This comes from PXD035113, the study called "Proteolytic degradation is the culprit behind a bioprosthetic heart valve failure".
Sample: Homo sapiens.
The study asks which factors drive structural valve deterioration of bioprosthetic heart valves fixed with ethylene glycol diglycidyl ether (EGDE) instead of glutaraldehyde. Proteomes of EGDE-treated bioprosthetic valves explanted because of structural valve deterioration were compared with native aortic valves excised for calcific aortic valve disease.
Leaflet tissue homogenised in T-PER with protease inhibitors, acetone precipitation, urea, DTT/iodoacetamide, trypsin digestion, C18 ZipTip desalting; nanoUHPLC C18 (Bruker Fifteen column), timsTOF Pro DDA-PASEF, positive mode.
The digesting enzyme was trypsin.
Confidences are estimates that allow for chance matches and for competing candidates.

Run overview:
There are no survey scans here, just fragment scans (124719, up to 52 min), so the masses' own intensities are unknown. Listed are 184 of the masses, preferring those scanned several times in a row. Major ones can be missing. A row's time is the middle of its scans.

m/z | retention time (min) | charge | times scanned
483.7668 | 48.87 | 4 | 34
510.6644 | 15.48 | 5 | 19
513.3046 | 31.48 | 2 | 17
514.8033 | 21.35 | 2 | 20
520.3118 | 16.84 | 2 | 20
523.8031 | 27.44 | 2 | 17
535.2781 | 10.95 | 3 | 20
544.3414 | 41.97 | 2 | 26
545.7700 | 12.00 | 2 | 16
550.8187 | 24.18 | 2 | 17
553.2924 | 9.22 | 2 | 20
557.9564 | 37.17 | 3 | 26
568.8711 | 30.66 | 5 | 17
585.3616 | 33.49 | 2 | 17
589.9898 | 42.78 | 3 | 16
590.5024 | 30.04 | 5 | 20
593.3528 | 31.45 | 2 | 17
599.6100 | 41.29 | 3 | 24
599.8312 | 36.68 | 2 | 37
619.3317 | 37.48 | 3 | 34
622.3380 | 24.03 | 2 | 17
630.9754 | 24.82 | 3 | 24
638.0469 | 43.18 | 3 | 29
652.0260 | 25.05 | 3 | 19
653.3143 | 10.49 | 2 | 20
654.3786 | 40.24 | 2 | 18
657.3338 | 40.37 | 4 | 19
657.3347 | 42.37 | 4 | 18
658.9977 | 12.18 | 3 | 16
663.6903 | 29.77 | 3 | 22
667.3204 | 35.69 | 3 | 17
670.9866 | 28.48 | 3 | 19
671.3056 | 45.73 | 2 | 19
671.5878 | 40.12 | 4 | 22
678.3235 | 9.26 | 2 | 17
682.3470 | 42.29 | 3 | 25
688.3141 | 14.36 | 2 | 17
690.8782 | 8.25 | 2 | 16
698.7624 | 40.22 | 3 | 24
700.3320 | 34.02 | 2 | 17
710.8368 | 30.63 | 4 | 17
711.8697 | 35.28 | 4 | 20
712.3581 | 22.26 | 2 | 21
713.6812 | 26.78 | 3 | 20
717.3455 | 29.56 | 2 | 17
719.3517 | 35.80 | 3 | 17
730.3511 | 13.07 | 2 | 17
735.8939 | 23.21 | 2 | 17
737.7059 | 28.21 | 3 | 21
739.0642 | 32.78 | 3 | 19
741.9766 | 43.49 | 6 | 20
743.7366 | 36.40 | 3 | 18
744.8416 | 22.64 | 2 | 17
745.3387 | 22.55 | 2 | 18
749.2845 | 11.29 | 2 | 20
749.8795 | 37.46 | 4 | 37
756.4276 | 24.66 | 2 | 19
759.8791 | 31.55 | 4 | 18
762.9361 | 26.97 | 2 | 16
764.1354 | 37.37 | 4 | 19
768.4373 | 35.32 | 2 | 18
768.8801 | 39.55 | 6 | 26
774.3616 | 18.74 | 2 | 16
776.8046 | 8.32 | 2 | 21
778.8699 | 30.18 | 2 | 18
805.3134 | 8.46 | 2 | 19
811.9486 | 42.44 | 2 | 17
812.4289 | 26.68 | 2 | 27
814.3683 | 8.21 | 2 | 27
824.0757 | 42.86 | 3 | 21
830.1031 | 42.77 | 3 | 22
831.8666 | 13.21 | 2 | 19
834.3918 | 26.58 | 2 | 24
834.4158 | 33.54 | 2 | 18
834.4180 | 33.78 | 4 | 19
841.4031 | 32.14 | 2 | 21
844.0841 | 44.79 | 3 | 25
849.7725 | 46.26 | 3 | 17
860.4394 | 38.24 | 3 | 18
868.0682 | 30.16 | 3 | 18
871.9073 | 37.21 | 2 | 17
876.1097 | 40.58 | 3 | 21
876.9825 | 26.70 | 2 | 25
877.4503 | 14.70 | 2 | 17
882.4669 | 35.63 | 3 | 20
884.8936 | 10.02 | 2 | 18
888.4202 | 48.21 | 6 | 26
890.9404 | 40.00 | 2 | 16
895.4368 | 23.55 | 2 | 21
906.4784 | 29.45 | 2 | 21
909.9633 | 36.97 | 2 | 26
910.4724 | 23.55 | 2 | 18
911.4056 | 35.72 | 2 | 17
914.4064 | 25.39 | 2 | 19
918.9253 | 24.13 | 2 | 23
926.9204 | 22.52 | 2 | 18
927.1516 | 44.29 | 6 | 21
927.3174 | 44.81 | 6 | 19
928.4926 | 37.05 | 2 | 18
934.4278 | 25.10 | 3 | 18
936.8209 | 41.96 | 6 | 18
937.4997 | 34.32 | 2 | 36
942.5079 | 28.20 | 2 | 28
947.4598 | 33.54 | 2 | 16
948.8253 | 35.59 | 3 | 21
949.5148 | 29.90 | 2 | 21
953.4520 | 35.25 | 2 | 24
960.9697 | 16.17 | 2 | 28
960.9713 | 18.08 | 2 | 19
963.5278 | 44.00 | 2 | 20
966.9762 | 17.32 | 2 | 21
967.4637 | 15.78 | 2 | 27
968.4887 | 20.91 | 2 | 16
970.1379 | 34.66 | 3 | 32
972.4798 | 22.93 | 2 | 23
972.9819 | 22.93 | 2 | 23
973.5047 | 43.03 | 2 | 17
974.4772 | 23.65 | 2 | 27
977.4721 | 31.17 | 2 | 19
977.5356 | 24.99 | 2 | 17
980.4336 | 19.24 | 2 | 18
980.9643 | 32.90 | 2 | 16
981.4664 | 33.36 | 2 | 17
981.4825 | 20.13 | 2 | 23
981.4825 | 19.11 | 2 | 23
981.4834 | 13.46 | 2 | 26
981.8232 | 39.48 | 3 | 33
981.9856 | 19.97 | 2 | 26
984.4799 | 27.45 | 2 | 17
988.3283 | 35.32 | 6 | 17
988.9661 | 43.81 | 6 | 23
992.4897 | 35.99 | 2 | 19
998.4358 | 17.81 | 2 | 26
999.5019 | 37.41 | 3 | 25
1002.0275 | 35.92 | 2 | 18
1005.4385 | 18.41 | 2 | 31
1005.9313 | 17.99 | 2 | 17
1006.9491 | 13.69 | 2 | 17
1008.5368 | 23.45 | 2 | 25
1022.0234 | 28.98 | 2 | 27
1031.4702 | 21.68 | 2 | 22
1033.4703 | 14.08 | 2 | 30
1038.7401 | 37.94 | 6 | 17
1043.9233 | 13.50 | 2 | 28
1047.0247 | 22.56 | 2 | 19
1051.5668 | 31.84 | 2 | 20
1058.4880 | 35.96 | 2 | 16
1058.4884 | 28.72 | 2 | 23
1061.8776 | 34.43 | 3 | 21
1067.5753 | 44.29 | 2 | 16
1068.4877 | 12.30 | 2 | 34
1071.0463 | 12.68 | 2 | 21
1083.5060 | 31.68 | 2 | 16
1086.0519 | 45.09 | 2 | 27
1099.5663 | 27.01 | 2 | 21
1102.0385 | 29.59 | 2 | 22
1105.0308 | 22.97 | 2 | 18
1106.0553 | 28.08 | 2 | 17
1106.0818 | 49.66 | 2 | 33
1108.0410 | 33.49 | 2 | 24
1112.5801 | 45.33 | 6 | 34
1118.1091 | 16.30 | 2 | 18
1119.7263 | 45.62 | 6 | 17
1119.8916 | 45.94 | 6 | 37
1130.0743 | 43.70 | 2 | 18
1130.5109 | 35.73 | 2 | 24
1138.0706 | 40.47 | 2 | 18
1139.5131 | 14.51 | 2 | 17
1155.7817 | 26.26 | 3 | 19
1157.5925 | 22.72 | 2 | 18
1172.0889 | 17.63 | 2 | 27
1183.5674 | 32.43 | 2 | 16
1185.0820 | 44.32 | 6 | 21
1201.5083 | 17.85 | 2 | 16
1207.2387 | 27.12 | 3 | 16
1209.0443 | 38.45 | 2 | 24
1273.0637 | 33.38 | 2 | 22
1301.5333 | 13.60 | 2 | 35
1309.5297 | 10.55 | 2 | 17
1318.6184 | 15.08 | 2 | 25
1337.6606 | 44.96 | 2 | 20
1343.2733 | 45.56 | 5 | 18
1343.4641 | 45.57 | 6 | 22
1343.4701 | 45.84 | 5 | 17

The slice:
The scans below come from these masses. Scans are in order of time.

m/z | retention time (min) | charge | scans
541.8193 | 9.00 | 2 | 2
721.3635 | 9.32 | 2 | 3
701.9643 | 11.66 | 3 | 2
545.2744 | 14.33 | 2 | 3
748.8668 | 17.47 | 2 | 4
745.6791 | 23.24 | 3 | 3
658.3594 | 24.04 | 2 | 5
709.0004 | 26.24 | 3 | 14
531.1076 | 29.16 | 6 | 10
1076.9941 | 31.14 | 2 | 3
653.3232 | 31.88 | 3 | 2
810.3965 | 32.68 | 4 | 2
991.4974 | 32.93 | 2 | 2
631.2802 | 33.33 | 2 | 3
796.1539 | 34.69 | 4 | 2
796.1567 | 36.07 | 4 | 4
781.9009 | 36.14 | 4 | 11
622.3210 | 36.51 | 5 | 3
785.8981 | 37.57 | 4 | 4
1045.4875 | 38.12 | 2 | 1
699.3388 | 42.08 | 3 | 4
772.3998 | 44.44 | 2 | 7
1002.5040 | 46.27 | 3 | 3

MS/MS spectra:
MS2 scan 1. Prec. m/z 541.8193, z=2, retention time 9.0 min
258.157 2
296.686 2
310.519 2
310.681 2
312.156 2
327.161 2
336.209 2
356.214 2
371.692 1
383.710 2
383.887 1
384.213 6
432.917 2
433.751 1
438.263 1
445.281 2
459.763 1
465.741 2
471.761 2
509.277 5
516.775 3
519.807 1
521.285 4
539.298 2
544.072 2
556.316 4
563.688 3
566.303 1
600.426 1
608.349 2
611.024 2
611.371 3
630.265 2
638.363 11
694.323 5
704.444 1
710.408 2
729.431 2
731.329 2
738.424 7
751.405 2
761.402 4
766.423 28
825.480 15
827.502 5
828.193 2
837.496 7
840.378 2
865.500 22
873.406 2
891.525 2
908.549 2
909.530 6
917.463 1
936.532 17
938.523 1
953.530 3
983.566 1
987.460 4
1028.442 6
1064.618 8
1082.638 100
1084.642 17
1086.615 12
ID: TRPPSVQVAK - very high, 99%
Fragment ions:
- b2, 258.16
- b6-H2O^2, 310.68
- b7^2, 383.71
- y4, 445.28
- b9-H2O^2, 459.76
- internal PPSVQ, 509.28
- b5-H2O, 521.29
- b5, 539.30
- b6, 638.36
- y7-H2O, 710.41
- a7, 738.42
- b7, 766.42
- y8, 825.48
- a8, 837.50
- b8, 865.50
- b9, 936.53
- precursor, 1082.64

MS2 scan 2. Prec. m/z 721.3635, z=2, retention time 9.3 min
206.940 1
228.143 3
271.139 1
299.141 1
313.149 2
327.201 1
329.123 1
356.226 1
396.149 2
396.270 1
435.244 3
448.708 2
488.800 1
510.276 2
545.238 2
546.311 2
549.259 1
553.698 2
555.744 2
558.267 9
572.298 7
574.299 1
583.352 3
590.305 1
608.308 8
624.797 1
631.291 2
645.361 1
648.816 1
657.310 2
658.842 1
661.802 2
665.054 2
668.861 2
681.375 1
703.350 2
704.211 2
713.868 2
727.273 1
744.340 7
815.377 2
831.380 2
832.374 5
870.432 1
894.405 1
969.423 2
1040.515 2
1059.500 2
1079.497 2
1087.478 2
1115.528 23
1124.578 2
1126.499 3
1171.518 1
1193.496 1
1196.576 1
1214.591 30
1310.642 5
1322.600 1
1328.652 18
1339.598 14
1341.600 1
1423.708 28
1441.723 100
ID: INVGGGLSGDHC(cam)KK - very high, 99%
Fragment ions:
- internal NVG, 271.14
- b3, 327.20
- y3, 435.24
- y11-H2O^2, 549.26
- y11^2, 558.27
- y4, 572.30
- y6, 744.34
- y7, 831.38
- b10, 870.43
- y11, 1115.53
- y12-H2O, 1196.58
- y12, 1214.59
- y13-H2O, 1310.64
- y13, 1328.65
- precursor, 1441.72

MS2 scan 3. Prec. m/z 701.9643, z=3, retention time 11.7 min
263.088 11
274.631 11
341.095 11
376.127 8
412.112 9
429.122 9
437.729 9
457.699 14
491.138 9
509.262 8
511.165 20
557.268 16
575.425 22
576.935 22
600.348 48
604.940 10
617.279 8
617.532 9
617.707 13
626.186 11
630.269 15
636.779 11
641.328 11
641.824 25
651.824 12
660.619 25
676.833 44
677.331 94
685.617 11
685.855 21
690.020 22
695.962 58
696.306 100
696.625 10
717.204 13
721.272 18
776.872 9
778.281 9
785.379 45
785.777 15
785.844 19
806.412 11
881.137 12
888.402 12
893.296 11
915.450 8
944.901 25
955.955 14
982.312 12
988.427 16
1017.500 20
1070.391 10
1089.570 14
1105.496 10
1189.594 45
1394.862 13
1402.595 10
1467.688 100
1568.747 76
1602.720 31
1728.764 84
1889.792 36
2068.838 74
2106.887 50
ID: QSC(cam)C(cam)TDYTAEC(cam)KPQVTR - very high, 99%
Fragment ions:
- b3, 376.13
- y8^2, 509.26
- y5, 600.35
- y15^3, 630.27
- y11^2, 676.83
- precursor-H2O^3, 695.96
- y15^2, 944.90
- y16^2, 988.43
- y8, 1017.50
- y10, 1189.59
- y12, 1467.69
- y13, 1568.75
- y14, 1728.76

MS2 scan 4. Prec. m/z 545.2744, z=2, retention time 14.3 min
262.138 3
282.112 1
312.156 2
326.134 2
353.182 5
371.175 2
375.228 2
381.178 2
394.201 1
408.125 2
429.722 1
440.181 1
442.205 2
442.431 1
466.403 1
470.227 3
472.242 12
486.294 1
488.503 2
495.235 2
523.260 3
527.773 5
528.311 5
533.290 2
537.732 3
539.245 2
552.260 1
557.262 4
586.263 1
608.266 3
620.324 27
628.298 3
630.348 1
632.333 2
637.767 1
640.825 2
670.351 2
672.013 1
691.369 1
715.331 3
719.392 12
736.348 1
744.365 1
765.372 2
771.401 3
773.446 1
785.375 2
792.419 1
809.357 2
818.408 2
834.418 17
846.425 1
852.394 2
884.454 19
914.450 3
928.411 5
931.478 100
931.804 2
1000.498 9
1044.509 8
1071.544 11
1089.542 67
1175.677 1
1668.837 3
ID: GTPDVSSALDK - very high, 99%
Fragment ions:
- y2, 262.14
- internal PDV, 312.16
- y3, 375.23
- b5, 470.23
- y5, 533.29
- b6-H2O, 539.25
- b6, 557.26
- y6, 620.32
- b8, 715.33
- y7, 719.39
- y8, 834.42
- y9-NH3, 914.45
- y9, 931.48
- precursor, 1089.54

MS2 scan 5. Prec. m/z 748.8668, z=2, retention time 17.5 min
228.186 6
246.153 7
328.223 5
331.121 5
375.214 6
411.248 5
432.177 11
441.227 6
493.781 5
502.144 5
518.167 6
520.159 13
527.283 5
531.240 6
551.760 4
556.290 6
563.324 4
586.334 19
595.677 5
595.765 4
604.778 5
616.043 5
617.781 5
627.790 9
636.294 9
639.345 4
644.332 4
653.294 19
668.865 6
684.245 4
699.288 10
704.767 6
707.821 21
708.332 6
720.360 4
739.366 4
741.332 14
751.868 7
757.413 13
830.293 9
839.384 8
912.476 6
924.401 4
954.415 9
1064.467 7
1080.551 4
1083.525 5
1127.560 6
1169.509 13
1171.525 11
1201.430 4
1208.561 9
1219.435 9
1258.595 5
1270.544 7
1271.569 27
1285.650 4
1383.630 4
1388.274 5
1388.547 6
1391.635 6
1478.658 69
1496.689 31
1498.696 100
ID: LLTSQDVSYDEAR - high, 90%
Fragment ions:
- y2, 246.15
- b3, 328.22
- y5, 653.29
- b7, 757.41
- y7, 839.38
- y8, 954.42
- y9-H2O, 1064.47
- y10, 1169.51
- y11, 1270.54
- y12, 1383.63

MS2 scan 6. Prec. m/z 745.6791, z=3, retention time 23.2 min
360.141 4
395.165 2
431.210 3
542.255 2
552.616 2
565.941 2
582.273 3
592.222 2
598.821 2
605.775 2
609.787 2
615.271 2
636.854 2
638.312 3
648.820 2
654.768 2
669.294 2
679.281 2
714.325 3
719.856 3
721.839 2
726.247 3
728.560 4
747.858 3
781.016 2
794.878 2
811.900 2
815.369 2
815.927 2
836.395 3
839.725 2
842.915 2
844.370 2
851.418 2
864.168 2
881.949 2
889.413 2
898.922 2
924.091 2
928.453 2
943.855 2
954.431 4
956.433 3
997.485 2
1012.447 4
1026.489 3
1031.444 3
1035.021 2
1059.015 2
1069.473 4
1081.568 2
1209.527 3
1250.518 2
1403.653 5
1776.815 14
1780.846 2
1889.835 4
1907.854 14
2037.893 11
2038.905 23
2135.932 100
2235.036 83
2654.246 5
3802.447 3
ID: VPMMLQDQEHHWYLHDR - high, 90%
Fragment ions:
- internal PMM, 360.14
- internal QEH, 395.17
- y8^2, 582.27
- b7, 815.37
- y14^2, 954.43
- y7, 1026.49
- b10, 1209.53
- y13, 1776.82
- y14-H2O, 1889.84
- y14, 1907.85
- y15, 2038.91
- y16, 2135.93

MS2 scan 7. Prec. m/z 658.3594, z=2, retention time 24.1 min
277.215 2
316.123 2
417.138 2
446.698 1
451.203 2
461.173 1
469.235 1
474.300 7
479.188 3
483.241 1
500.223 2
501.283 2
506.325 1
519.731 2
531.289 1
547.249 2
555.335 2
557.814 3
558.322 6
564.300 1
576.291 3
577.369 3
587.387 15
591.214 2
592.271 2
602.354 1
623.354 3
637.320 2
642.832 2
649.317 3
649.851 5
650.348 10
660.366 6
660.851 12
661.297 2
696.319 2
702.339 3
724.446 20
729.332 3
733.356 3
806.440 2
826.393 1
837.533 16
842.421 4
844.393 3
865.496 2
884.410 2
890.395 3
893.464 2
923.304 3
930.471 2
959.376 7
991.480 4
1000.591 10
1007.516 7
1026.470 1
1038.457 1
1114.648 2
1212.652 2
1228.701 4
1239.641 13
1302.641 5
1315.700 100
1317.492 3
ID: SNNYLHLSVLR - very high, 99%
Fragment ions:
- b3, 316.12
- b4-H2O, 461.17
- y4, 474.30
- b4, 479.19
- y9^2, 557.81
- y5, 587.39
- b5, 592.27
- precursor-NH3^2, 649.85
- y6, 724.45
- b6, 729.33
- y7, 837.53
- b7, 842.42
- y8, 1000.59
- y9, 1114.65
- y10, 1228.70

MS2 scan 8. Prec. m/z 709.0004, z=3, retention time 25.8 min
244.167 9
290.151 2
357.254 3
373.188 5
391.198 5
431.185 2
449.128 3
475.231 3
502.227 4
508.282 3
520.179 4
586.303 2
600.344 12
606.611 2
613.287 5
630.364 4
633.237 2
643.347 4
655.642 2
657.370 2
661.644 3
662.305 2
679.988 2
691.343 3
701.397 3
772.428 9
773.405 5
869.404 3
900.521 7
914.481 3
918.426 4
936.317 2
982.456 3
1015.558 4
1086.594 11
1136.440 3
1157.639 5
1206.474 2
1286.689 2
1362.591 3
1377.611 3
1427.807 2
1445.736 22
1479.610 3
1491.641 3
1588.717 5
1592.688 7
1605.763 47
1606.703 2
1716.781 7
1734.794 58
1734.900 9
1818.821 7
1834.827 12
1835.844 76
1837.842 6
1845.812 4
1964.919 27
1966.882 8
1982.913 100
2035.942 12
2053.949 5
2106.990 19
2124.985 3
ID: AAFTEC(cam)C(cam)QAADKAAC(cam)LLPK - very high, 99%
Fragment ions:
- y2, 244.17
- b3, 290.15
- y3, 357.25
- b4-H2O, 373.19
- b4, 391.20
- internal C(cam)C(cam)Q, 449.13
- b5-H2O, 502.23
- y9^2, 508.28
- y5, 630.36
- y12^2, 643.35
- y17^3, 661.64
- y6, 701.40
- y7, 772.43
- y8, 900.52
- y16^2, 918.43
- y9, 1015.56
- y10, 1086.59
- y11, 1157.64
- y13, 1445.74
- y14-NH3, 1588.72
- y14, 1605.76
- y15-H2O, 1716.78
- y15, 1734.79
- y16-NH3, 1818.82
- y16, 1835.84
- y17-H2O, 1964.92
- y17, 1982.91
- y18-H2O, 2035.94
- y18, 2053.95
- precursor, 2124.99

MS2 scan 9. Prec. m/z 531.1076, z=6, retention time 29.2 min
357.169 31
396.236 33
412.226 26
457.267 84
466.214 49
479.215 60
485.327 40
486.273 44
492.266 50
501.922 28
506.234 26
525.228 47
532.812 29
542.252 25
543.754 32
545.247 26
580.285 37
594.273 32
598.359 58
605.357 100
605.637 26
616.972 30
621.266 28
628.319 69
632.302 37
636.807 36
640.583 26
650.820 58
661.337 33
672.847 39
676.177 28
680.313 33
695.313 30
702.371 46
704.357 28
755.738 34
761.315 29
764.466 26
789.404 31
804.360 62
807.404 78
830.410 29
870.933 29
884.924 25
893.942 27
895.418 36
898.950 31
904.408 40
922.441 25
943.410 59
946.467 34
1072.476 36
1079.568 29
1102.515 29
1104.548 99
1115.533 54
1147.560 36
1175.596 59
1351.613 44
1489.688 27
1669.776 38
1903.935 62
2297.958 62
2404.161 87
ID: KVADALTNAVAHVD(cam)DMPNALSALSDLHAHK - very low, 10%; alternatively KVADALTNAVAHVDD(cam)MPNALSALSDLHAHK - very low, 10%; alternatively KVADALTNAVAH(cam)VDDMPNALSALSDLHAHK - very low, 10%; alternatively something else - moderate, 70%
Fragment ions (top candidate):
- y4, 492.27
- b6, 598.36
- y5, 605.36
- y6-H2O, 702.37
- b15^2, 789.40
- y7, 807.40
- y17^2, 946.47

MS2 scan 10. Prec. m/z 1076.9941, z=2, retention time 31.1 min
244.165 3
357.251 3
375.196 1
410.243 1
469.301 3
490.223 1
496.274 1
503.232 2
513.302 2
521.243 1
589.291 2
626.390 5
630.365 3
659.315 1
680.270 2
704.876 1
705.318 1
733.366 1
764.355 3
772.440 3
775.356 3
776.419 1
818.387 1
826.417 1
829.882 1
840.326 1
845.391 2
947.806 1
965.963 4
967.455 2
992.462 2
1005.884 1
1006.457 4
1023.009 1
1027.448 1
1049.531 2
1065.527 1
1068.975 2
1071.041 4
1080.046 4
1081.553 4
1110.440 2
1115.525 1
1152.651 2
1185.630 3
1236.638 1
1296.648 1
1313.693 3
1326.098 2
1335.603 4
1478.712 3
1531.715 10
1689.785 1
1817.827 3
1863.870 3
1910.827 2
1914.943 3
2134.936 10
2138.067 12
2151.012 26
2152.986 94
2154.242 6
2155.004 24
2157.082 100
ID: AAFTEC(cam)C(cam)QAADK(fo)AAC(cam)LLPK - low, 40%; alternatively something else - low, 60%
Fragment ions:
- y2, 244.17
- y3, 357.25
- y5, 630.37
- b6, 680.27
- y7, 772.44
- b10, 1110.44
- y11, 1185.63
- y12-NH3, 1296.65
- y12, 1313.69
- precursor, 2152.99

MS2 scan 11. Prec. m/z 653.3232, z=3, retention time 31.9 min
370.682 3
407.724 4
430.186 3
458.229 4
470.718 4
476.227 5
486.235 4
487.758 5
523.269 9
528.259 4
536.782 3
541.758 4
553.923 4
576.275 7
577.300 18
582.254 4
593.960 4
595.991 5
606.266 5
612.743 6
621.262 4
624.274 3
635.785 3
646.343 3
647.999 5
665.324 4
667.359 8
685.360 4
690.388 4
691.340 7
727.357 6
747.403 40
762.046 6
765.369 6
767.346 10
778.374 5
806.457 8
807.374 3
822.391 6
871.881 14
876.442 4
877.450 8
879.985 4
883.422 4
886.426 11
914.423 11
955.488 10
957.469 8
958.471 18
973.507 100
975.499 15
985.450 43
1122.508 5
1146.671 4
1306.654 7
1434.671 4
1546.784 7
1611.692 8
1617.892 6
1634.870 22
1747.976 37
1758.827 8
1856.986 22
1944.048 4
ID: GYFVHYFAPEGLTTMPK - high, 90%
Fragment ions:
- b9^2, 541.76
- y5, 577.30
- y6, 690.39
- b12^2, 691.34
- y7, 747.40
- b6, 767.35
- y8, 876.44
- a7, 886.43
- b7, 914.42
- y9-H2O, 955.49
- y9, 973.51
- b8, 985.45

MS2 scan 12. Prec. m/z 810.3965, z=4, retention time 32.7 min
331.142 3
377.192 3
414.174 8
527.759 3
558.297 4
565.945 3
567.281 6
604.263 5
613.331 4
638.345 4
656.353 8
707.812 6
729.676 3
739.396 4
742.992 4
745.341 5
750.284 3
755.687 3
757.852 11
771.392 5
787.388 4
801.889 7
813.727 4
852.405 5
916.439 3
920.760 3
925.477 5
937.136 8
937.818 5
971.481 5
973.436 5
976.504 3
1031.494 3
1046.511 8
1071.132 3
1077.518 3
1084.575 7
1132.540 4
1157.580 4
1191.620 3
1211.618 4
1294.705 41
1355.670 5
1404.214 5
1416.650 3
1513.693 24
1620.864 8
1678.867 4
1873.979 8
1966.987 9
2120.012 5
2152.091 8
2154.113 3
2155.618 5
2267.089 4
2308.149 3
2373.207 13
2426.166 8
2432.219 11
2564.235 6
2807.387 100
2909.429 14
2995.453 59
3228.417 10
ID: GWSTPPIC(cam)SFTKGEC(cam)HVPILEANVDAQPK - high, 90%
Fragment ions:
- b3, 331.14
- y7-H2O^2, 377.19
- b4-H2O, 414.17
- y5, 558.30
- y7, 771.39
- y9, 971.48
- b28^3, 1031.49
- y10, 1084.58
- y12, 1294.71
- y24^2, 1355.67
- y25^2, 1404.21
- b23-H2O, 2564.24
- y25, 2807.39
- b27, 2995.45

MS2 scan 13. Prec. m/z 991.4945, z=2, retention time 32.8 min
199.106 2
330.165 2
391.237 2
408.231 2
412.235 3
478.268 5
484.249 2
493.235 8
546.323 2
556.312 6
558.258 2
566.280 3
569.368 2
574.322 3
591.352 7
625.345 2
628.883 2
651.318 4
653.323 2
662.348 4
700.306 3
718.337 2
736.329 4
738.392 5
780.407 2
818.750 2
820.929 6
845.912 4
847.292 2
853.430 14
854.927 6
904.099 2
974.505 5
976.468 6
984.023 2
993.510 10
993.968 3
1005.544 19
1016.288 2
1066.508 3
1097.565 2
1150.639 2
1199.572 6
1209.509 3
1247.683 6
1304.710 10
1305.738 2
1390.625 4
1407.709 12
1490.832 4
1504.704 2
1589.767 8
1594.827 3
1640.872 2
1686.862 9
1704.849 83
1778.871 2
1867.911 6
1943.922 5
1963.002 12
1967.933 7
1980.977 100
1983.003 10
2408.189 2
ID: IYPTVNC(cam)QPLGM(ox)ISLMK via the M+1 peak - low, 50%; alternatively IYPTVN(deam)C(cam)QPLGM(ox)ISLMK - very low, 30%; alternatively IYPTVNC(cam)Q(deam)PLGM(ox)ISLMK - very low, 10%
Fragment ions (top candidate):
- y3, 391.24
- y4, 478.27
- b5-H2O, 556.31
- b5, 574.32
- y5, 591.35
- internal PTVNC(cam)Q, 700.31
- y6, 738.39
- y9, 1005.54
- y15, 1704.85
- y16, 1867.91

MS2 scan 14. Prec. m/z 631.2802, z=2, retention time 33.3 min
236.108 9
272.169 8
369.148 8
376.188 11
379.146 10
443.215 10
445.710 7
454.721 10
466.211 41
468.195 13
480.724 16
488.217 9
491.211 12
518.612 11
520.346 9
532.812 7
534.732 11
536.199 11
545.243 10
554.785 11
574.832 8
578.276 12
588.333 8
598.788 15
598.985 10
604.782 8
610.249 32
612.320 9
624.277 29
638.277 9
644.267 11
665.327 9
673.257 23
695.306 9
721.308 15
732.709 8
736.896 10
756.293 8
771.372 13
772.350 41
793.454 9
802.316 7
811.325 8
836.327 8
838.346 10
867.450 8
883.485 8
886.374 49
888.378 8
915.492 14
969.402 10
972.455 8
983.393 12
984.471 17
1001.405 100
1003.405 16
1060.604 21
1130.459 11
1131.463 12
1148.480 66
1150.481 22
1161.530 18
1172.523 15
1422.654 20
ID: IFDDFGTHYF - very high, 99%
Fragment ions:
- b3, 376.19
- y3, 466.21
- b4, 491.21
- y5, 624.28
- b5, 638.28
- b6, 695.31
- y7, 886.37
- y8-H2O, 983.39
- y8, 1001.41
- y9-H2O, 1130.46
- y9-H2O M+1, 1131.46
- y9, 1148.48

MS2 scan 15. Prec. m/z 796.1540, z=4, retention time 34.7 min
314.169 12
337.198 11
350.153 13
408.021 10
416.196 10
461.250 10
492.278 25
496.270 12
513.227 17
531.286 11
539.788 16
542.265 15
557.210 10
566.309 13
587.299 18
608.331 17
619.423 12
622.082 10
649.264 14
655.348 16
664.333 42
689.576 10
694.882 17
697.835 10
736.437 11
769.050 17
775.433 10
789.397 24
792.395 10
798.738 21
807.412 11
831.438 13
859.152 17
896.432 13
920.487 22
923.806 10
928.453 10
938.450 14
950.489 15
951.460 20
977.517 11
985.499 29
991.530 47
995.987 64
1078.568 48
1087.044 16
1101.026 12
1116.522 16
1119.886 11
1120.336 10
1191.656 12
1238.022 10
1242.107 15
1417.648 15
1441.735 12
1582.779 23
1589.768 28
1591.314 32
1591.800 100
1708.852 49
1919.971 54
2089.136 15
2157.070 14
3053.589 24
ID: no confident match

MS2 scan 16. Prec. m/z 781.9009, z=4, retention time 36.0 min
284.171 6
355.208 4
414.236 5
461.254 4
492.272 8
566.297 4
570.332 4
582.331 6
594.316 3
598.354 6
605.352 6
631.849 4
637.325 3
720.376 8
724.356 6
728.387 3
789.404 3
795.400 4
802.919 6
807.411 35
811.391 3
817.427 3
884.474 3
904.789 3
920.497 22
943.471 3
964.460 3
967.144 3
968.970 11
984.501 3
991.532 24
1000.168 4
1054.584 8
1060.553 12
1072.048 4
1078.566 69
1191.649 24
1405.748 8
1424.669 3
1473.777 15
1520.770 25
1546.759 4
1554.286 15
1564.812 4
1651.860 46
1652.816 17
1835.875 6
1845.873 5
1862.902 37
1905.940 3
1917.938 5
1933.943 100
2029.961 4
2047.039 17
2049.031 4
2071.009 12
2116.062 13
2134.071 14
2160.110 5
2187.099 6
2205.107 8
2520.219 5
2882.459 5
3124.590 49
ID: KVADALTNAVAHVDDMPNALSALSDLHAHK - very high, 99%
Fragment ions:
- y2, 284.17
- y3, 355.21
- b4, 414.24
- y4, 492.27
- b6, 598.35
- y5, 605.35
- y12^2, 631.85
- y6, 720.38
- y14-H2O^2, 728.39
- y7-H2O, 789.40
- y15^2, 802.92
- y7, 807.41
- b9, 884.47
- y8, 920.50
- y9, 991.53
- b11, 1054.58
- y10-H2O, 1060.55
- y10, 1078.57
- b12, 1191.65
- b14, 1405.75
- y14, 1473.78
- b15, 1520.77
- b18-NH3, 1845.87
- b18, 1862.90
- a19, 1905.94
- b19, 1933.94
- b20, 2047.04
- y19, 2071.01
- b21-H2O, 2116.06
- b21, 2134.07
- b22-H2O, 2187.10
- b22, 2205.11
- b25, 2520.22
- precursor, 3124.59

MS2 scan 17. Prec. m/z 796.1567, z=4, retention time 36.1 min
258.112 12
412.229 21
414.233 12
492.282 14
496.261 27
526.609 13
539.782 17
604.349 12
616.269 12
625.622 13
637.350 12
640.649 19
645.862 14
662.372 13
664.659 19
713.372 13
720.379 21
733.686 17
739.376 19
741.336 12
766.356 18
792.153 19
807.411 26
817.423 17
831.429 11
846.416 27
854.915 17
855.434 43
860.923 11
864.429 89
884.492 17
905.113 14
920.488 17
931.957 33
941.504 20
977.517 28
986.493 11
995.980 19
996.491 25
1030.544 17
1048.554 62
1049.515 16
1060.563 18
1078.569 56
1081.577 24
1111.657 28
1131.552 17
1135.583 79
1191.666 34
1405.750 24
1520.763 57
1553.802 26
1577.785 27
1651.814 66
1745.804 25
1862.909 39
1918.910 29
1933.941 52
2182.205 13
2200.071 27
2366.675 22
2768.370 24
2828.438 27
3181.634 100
Relative to scan 16, the neutral mass is about 57.02 Da heavier. Shared peaks include scan 16's b4, b9, b12, b14, b15, b18 and b19. Moved by the same mass: that scan's y3 to 412.23, y5 to 662.37, y7 to 864.43, y8 to 977.52, y9 to 1048.55.
ID: KVADALTNAVAHVDDMPNALSALSDLHAH(cam)K - moderate, 65%; alternatively something else - very low, 35%
Fragment ions:
- y3, 412.23
- b4, 414.23
- b10^2, 492.28
- b13-NH3^2, 637.35
- b13^2, 645.86
- y5, 662.37
- y20^3, 733.69
- y15^2, 831.43
- y7-H2O, 846.42
- y7, 864.43
- b9, 884.49
- b18^2, 931.96
- y8, 977.52
- y18^2, 995.98
- y9-H2O, 1030.54
- y9, 1048.55
- y10, 1135.58
- b12, 1191.67
- b14, 1405.75
- b15, 1520.76
- b16, 1651.81
- b18, 1862.91
- b19, 1933.94
- y26, 2768.37

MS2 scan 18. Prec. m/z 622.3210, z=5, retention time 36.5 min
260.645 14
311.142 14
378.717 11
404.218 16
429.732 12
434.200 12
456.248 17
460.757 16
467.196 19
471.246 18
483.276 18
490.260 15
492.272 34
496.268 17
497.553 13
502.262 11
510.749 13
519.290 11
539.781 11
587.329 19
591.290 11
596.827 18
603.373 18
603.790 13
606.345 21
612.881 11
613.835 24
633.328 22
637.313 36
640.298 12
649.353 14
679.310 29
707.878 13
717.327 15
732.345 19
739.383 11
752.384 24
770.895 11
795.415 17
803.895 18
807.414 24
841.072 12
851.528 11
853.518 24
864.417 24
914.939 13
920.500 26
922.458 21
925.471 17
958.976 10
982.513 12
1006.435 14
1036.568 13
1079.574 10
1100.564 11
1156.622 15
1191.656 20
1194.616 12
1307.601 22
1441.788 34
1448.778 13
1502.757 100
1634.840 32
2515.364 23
ID: KVADALTN(-nh3)AVAHVDDMPNALSALSDLHAHK - very low, 30%; alternatively something else - moderate, 70%
Fragment ions:
- y7^2, 404.22
- y8^2, 460.76
- internal HVDD, 467.20
- y4, 492.27
- y9^2, 496.27
- b11^2, 519.29
- y10^2, 539.78
- y11-H2O^2, 587.33
- b15^2, 752.38
- y7, 807.41
- b18-NH3^2, 914.94
- y8, 920.50
- b19^2, 958.98
- b12-H2O, 1156.62
- y11, 1191.66
- b24^2, 1194.62

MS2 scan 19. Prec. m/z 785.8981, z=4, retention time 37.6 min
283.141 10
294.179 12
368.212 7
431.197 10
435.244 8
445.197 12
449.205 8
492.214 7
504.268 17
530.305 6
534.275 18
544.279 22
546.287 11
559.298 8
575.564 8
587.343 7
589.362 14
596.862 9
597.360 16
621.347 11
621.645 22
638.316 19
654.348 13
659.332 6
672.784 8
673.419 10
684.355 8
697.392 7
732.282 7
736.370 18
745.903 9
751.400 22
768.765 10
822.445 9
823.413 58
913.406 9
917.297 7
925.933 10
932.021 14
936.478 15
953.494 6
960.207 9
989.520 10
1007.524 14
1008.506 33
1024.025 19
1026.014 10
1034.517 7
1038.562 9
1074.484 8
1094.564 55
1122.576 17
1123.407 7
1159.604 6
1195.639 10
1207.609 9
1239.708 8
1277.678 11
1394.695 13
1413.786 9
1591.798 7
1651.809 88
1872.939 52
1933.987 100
ID: KVADALTNAVAHVDDMPNALSALSDLHAH(ox)K - very low, 20%; alternatively KVADALTNAVAHVDDMPNALSALSDLH(ox)AHK - very low, 15%; alternatively something else - moderate, 65%
Fragment ions (top candidate):
- y2-NH3, 283.14
- y9^2, 504.27
- y5, 621.35
- b18^3, 621.65
- y6, 736.37
- y7, 823.41
- y17^2, 925.93
- y8, 936.48
- y9-H2O, 989.52
- y9, 1007.52
- b20^2, 1024.03
- y10, 1094.56
- b23^2, 1159.60
- b16, 1651.81

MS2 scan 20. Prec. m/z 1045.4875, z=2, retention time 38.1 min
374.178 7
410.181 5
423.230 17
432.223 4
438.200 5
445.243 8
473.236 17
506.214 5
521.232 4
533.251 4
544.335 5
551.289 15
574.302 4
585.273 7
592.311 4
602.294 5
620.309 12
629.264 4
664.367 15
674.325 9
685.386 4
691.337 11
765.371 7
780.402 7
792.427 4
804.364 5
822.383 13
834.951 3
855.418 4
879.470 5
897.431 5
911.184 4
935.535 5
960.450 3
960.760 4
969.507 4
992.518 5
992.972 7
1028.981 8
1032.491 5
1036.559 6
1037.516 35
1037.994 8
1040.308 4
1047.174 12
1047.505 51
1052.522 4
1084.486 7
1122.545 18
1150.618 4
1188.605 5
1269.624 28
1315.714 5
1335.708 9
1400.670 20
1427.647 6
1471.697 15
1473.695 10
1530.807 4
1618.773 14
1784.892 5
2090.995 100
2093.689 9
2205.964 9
ID: unidentified

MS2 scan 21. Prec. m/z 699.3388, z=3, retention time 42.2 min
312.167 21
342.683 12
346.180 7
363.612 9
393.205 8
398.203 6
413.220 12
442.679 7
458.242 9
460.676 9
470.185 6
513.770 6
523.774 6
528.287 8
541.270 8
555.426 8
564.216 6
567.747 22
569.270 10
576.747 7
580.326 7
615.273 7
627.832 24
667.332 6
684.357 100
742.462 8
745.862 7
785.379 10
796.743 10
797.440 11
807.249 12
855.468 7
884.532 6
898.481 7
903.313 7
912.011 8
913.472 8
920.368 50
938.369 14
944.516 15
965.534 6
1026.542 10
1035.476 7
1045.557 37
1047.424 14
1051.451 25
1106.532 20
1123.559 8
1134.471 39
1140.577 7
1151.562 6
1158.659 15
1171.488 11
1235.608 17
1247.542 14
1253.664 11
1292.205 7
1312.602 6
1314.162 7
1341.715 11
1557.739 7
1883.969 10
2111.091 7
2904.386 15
ID: C(cam)TSDMETILTFIPQFHR - high, 90%
Fragment ions:
- y5^2, 342.68
- y5-NH3, 667.33
- y5, 684.36
- y6, 797.44
- b7-H2O, 807.25
- b8, 938.37
- y7, 944.52
- y8, 1045.56
- b9, 1051.45
- b10-H2O, 1134.47
- y9, 1158.66

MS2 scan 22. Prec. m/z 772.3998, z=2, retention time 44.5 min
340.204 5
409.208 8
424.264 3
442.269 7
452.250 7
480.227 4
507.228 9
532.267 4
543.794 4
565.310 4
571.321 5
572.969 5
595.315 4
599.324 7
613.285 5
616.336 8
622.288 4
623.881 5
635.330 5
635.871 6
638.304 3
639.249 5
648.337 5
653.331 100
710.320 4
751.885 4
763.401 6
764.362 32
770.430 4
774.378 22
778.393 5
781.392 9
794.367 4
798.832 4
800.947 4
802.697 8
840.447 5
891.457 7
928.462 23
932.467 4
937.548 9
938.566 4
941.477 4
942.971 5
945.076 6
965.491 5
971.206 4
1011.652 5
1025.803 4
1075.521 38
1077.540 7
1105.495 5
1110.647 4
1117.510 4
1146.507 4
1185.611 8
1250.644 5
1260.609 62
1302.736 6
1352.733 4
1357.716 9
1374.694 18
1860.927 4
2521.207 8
ID: GLLGQFFQPFDFK - very high, 99%
Fragment ions:
- y3, 409.21
- b5-NH3, 452.25
- internal GQFF, 480.23
- internal PFDF, 507.23
- b6-NH3, 599.32
- b6, 616.34
- y10-NH3^2, 622.29
- y5-H2O, 635.33
- y5, 653.33
- b7, 763.40
- y6-NH3, 764.36
- y6, 781.39
- b8, 891.46
- y7, 928.46
- y8, 1075.52
- b11, 1250.64
- y10, 1260.61

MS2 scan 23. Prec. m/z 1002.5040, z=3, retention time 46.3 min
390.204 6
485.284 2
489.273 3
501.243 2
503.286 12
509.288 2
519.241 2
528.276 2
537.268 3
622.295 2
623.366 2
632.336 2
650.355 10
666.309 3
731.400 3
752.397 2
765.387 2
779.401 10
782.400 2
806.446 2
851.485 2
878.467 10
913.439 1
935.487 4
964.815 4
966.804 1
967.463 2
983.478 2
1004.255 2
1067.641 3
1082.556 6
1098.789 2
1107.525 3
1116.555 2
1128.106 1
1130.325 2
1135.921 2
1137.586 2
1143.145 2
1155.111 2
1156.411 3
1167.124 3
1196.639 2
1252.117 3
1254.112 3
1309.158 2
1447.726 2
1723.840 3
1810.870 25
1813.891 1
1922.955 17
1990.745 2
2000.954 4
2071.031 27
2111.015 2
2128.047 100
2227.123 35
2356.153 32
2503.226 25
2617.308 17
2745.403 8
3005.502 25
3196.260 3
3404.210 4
ID: IFELFEVGFLSPATFTVYEYHRPDK - high, 90%
Fragment ions:
- b3, 390.20
- internal LFEV, 489.27
- b4, 503.29
- internal ELFE, 519.24
- internal FELF, 537.27
- b5, 650.36
- b6, 779.40
- b7, 878.47
- b8, 935.49
- y24^3, 964.82
- b9, 1082.56
- y8, 1107.53
- y21^2, 1252.12
- y14, 1723.84
- y15, 1810.87
- y17, 2071.03
- y18-NH3, 2111.02
- y18, 2128.05
- y19, 2227.12
- y20, 2356.15
- y21, 2503.23
- precursor, 3005.50

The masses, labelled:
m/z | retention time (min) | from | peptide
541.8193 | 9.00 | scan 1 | TRPPSVQVAK
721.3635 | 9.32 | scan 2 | INVGGGLSGDHC(cam)KK
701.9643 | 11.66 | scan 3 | QSC(cam)C(cam)TDYTAEC(cam)KPQVTR
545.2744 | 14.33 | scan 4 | GTPDVSSALDK
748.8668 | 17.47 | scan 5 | LLTSQDVSYDEAR
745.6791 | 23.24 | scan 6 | VPMMLQDQEHHWYLHDR
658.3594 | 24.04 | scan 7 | SNNYLHLSVLR
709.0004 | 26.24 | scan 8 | AAFTEC(cam)C(cam)QAADKAAC(cam)LLPK
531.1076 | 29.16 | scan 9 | KVADALTNAVAHVD(cam)DMPNALSALSDLHAHK (only a guess)
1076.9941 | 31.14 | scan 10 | AAFTEC(cam)C(cam)QAADK(fo)AAC(cam)LLPK (only a guess)
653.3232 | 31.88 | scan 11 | GYFVHYFAPEGLTTMPK
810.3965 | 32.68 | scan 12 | GWSTPPIC(cam)SFTKGEC(cam)HVPILEANVDAQPK
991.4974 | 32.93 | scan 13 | IYPTVNC(cam)QPLGM(ox)ISLMK via the M+1 peak (modification uncertain)
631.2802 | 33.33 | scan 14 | IFDDFGTHYF
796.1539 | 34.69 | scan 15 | unknown
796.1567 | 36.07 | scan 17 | KVADALTNAVAHVDDMPNALSALSDLHAH(cam)K (uncertain)
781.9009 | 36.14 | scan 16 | KVADALTNAVAHVDDMPNALSALSDLHAHK
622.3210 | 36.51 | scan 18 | KVADALTN(-nh3)AVAHVDDMPNALSALSDLHAHK (only a guess)
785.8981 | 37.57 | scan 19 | KVADALTNAVAHVDDMPNALSALSDLHAH(ox)K (only a guess)
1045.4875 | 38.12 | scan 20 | unknown
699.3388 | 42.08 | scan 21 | C(cam)TSDMETILTFIPQFHR
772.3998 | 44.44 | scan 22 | GLLGQFFQPFDFK
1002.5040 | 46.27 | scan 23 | IFELFEVGFLSPATFTVYEYHRPDK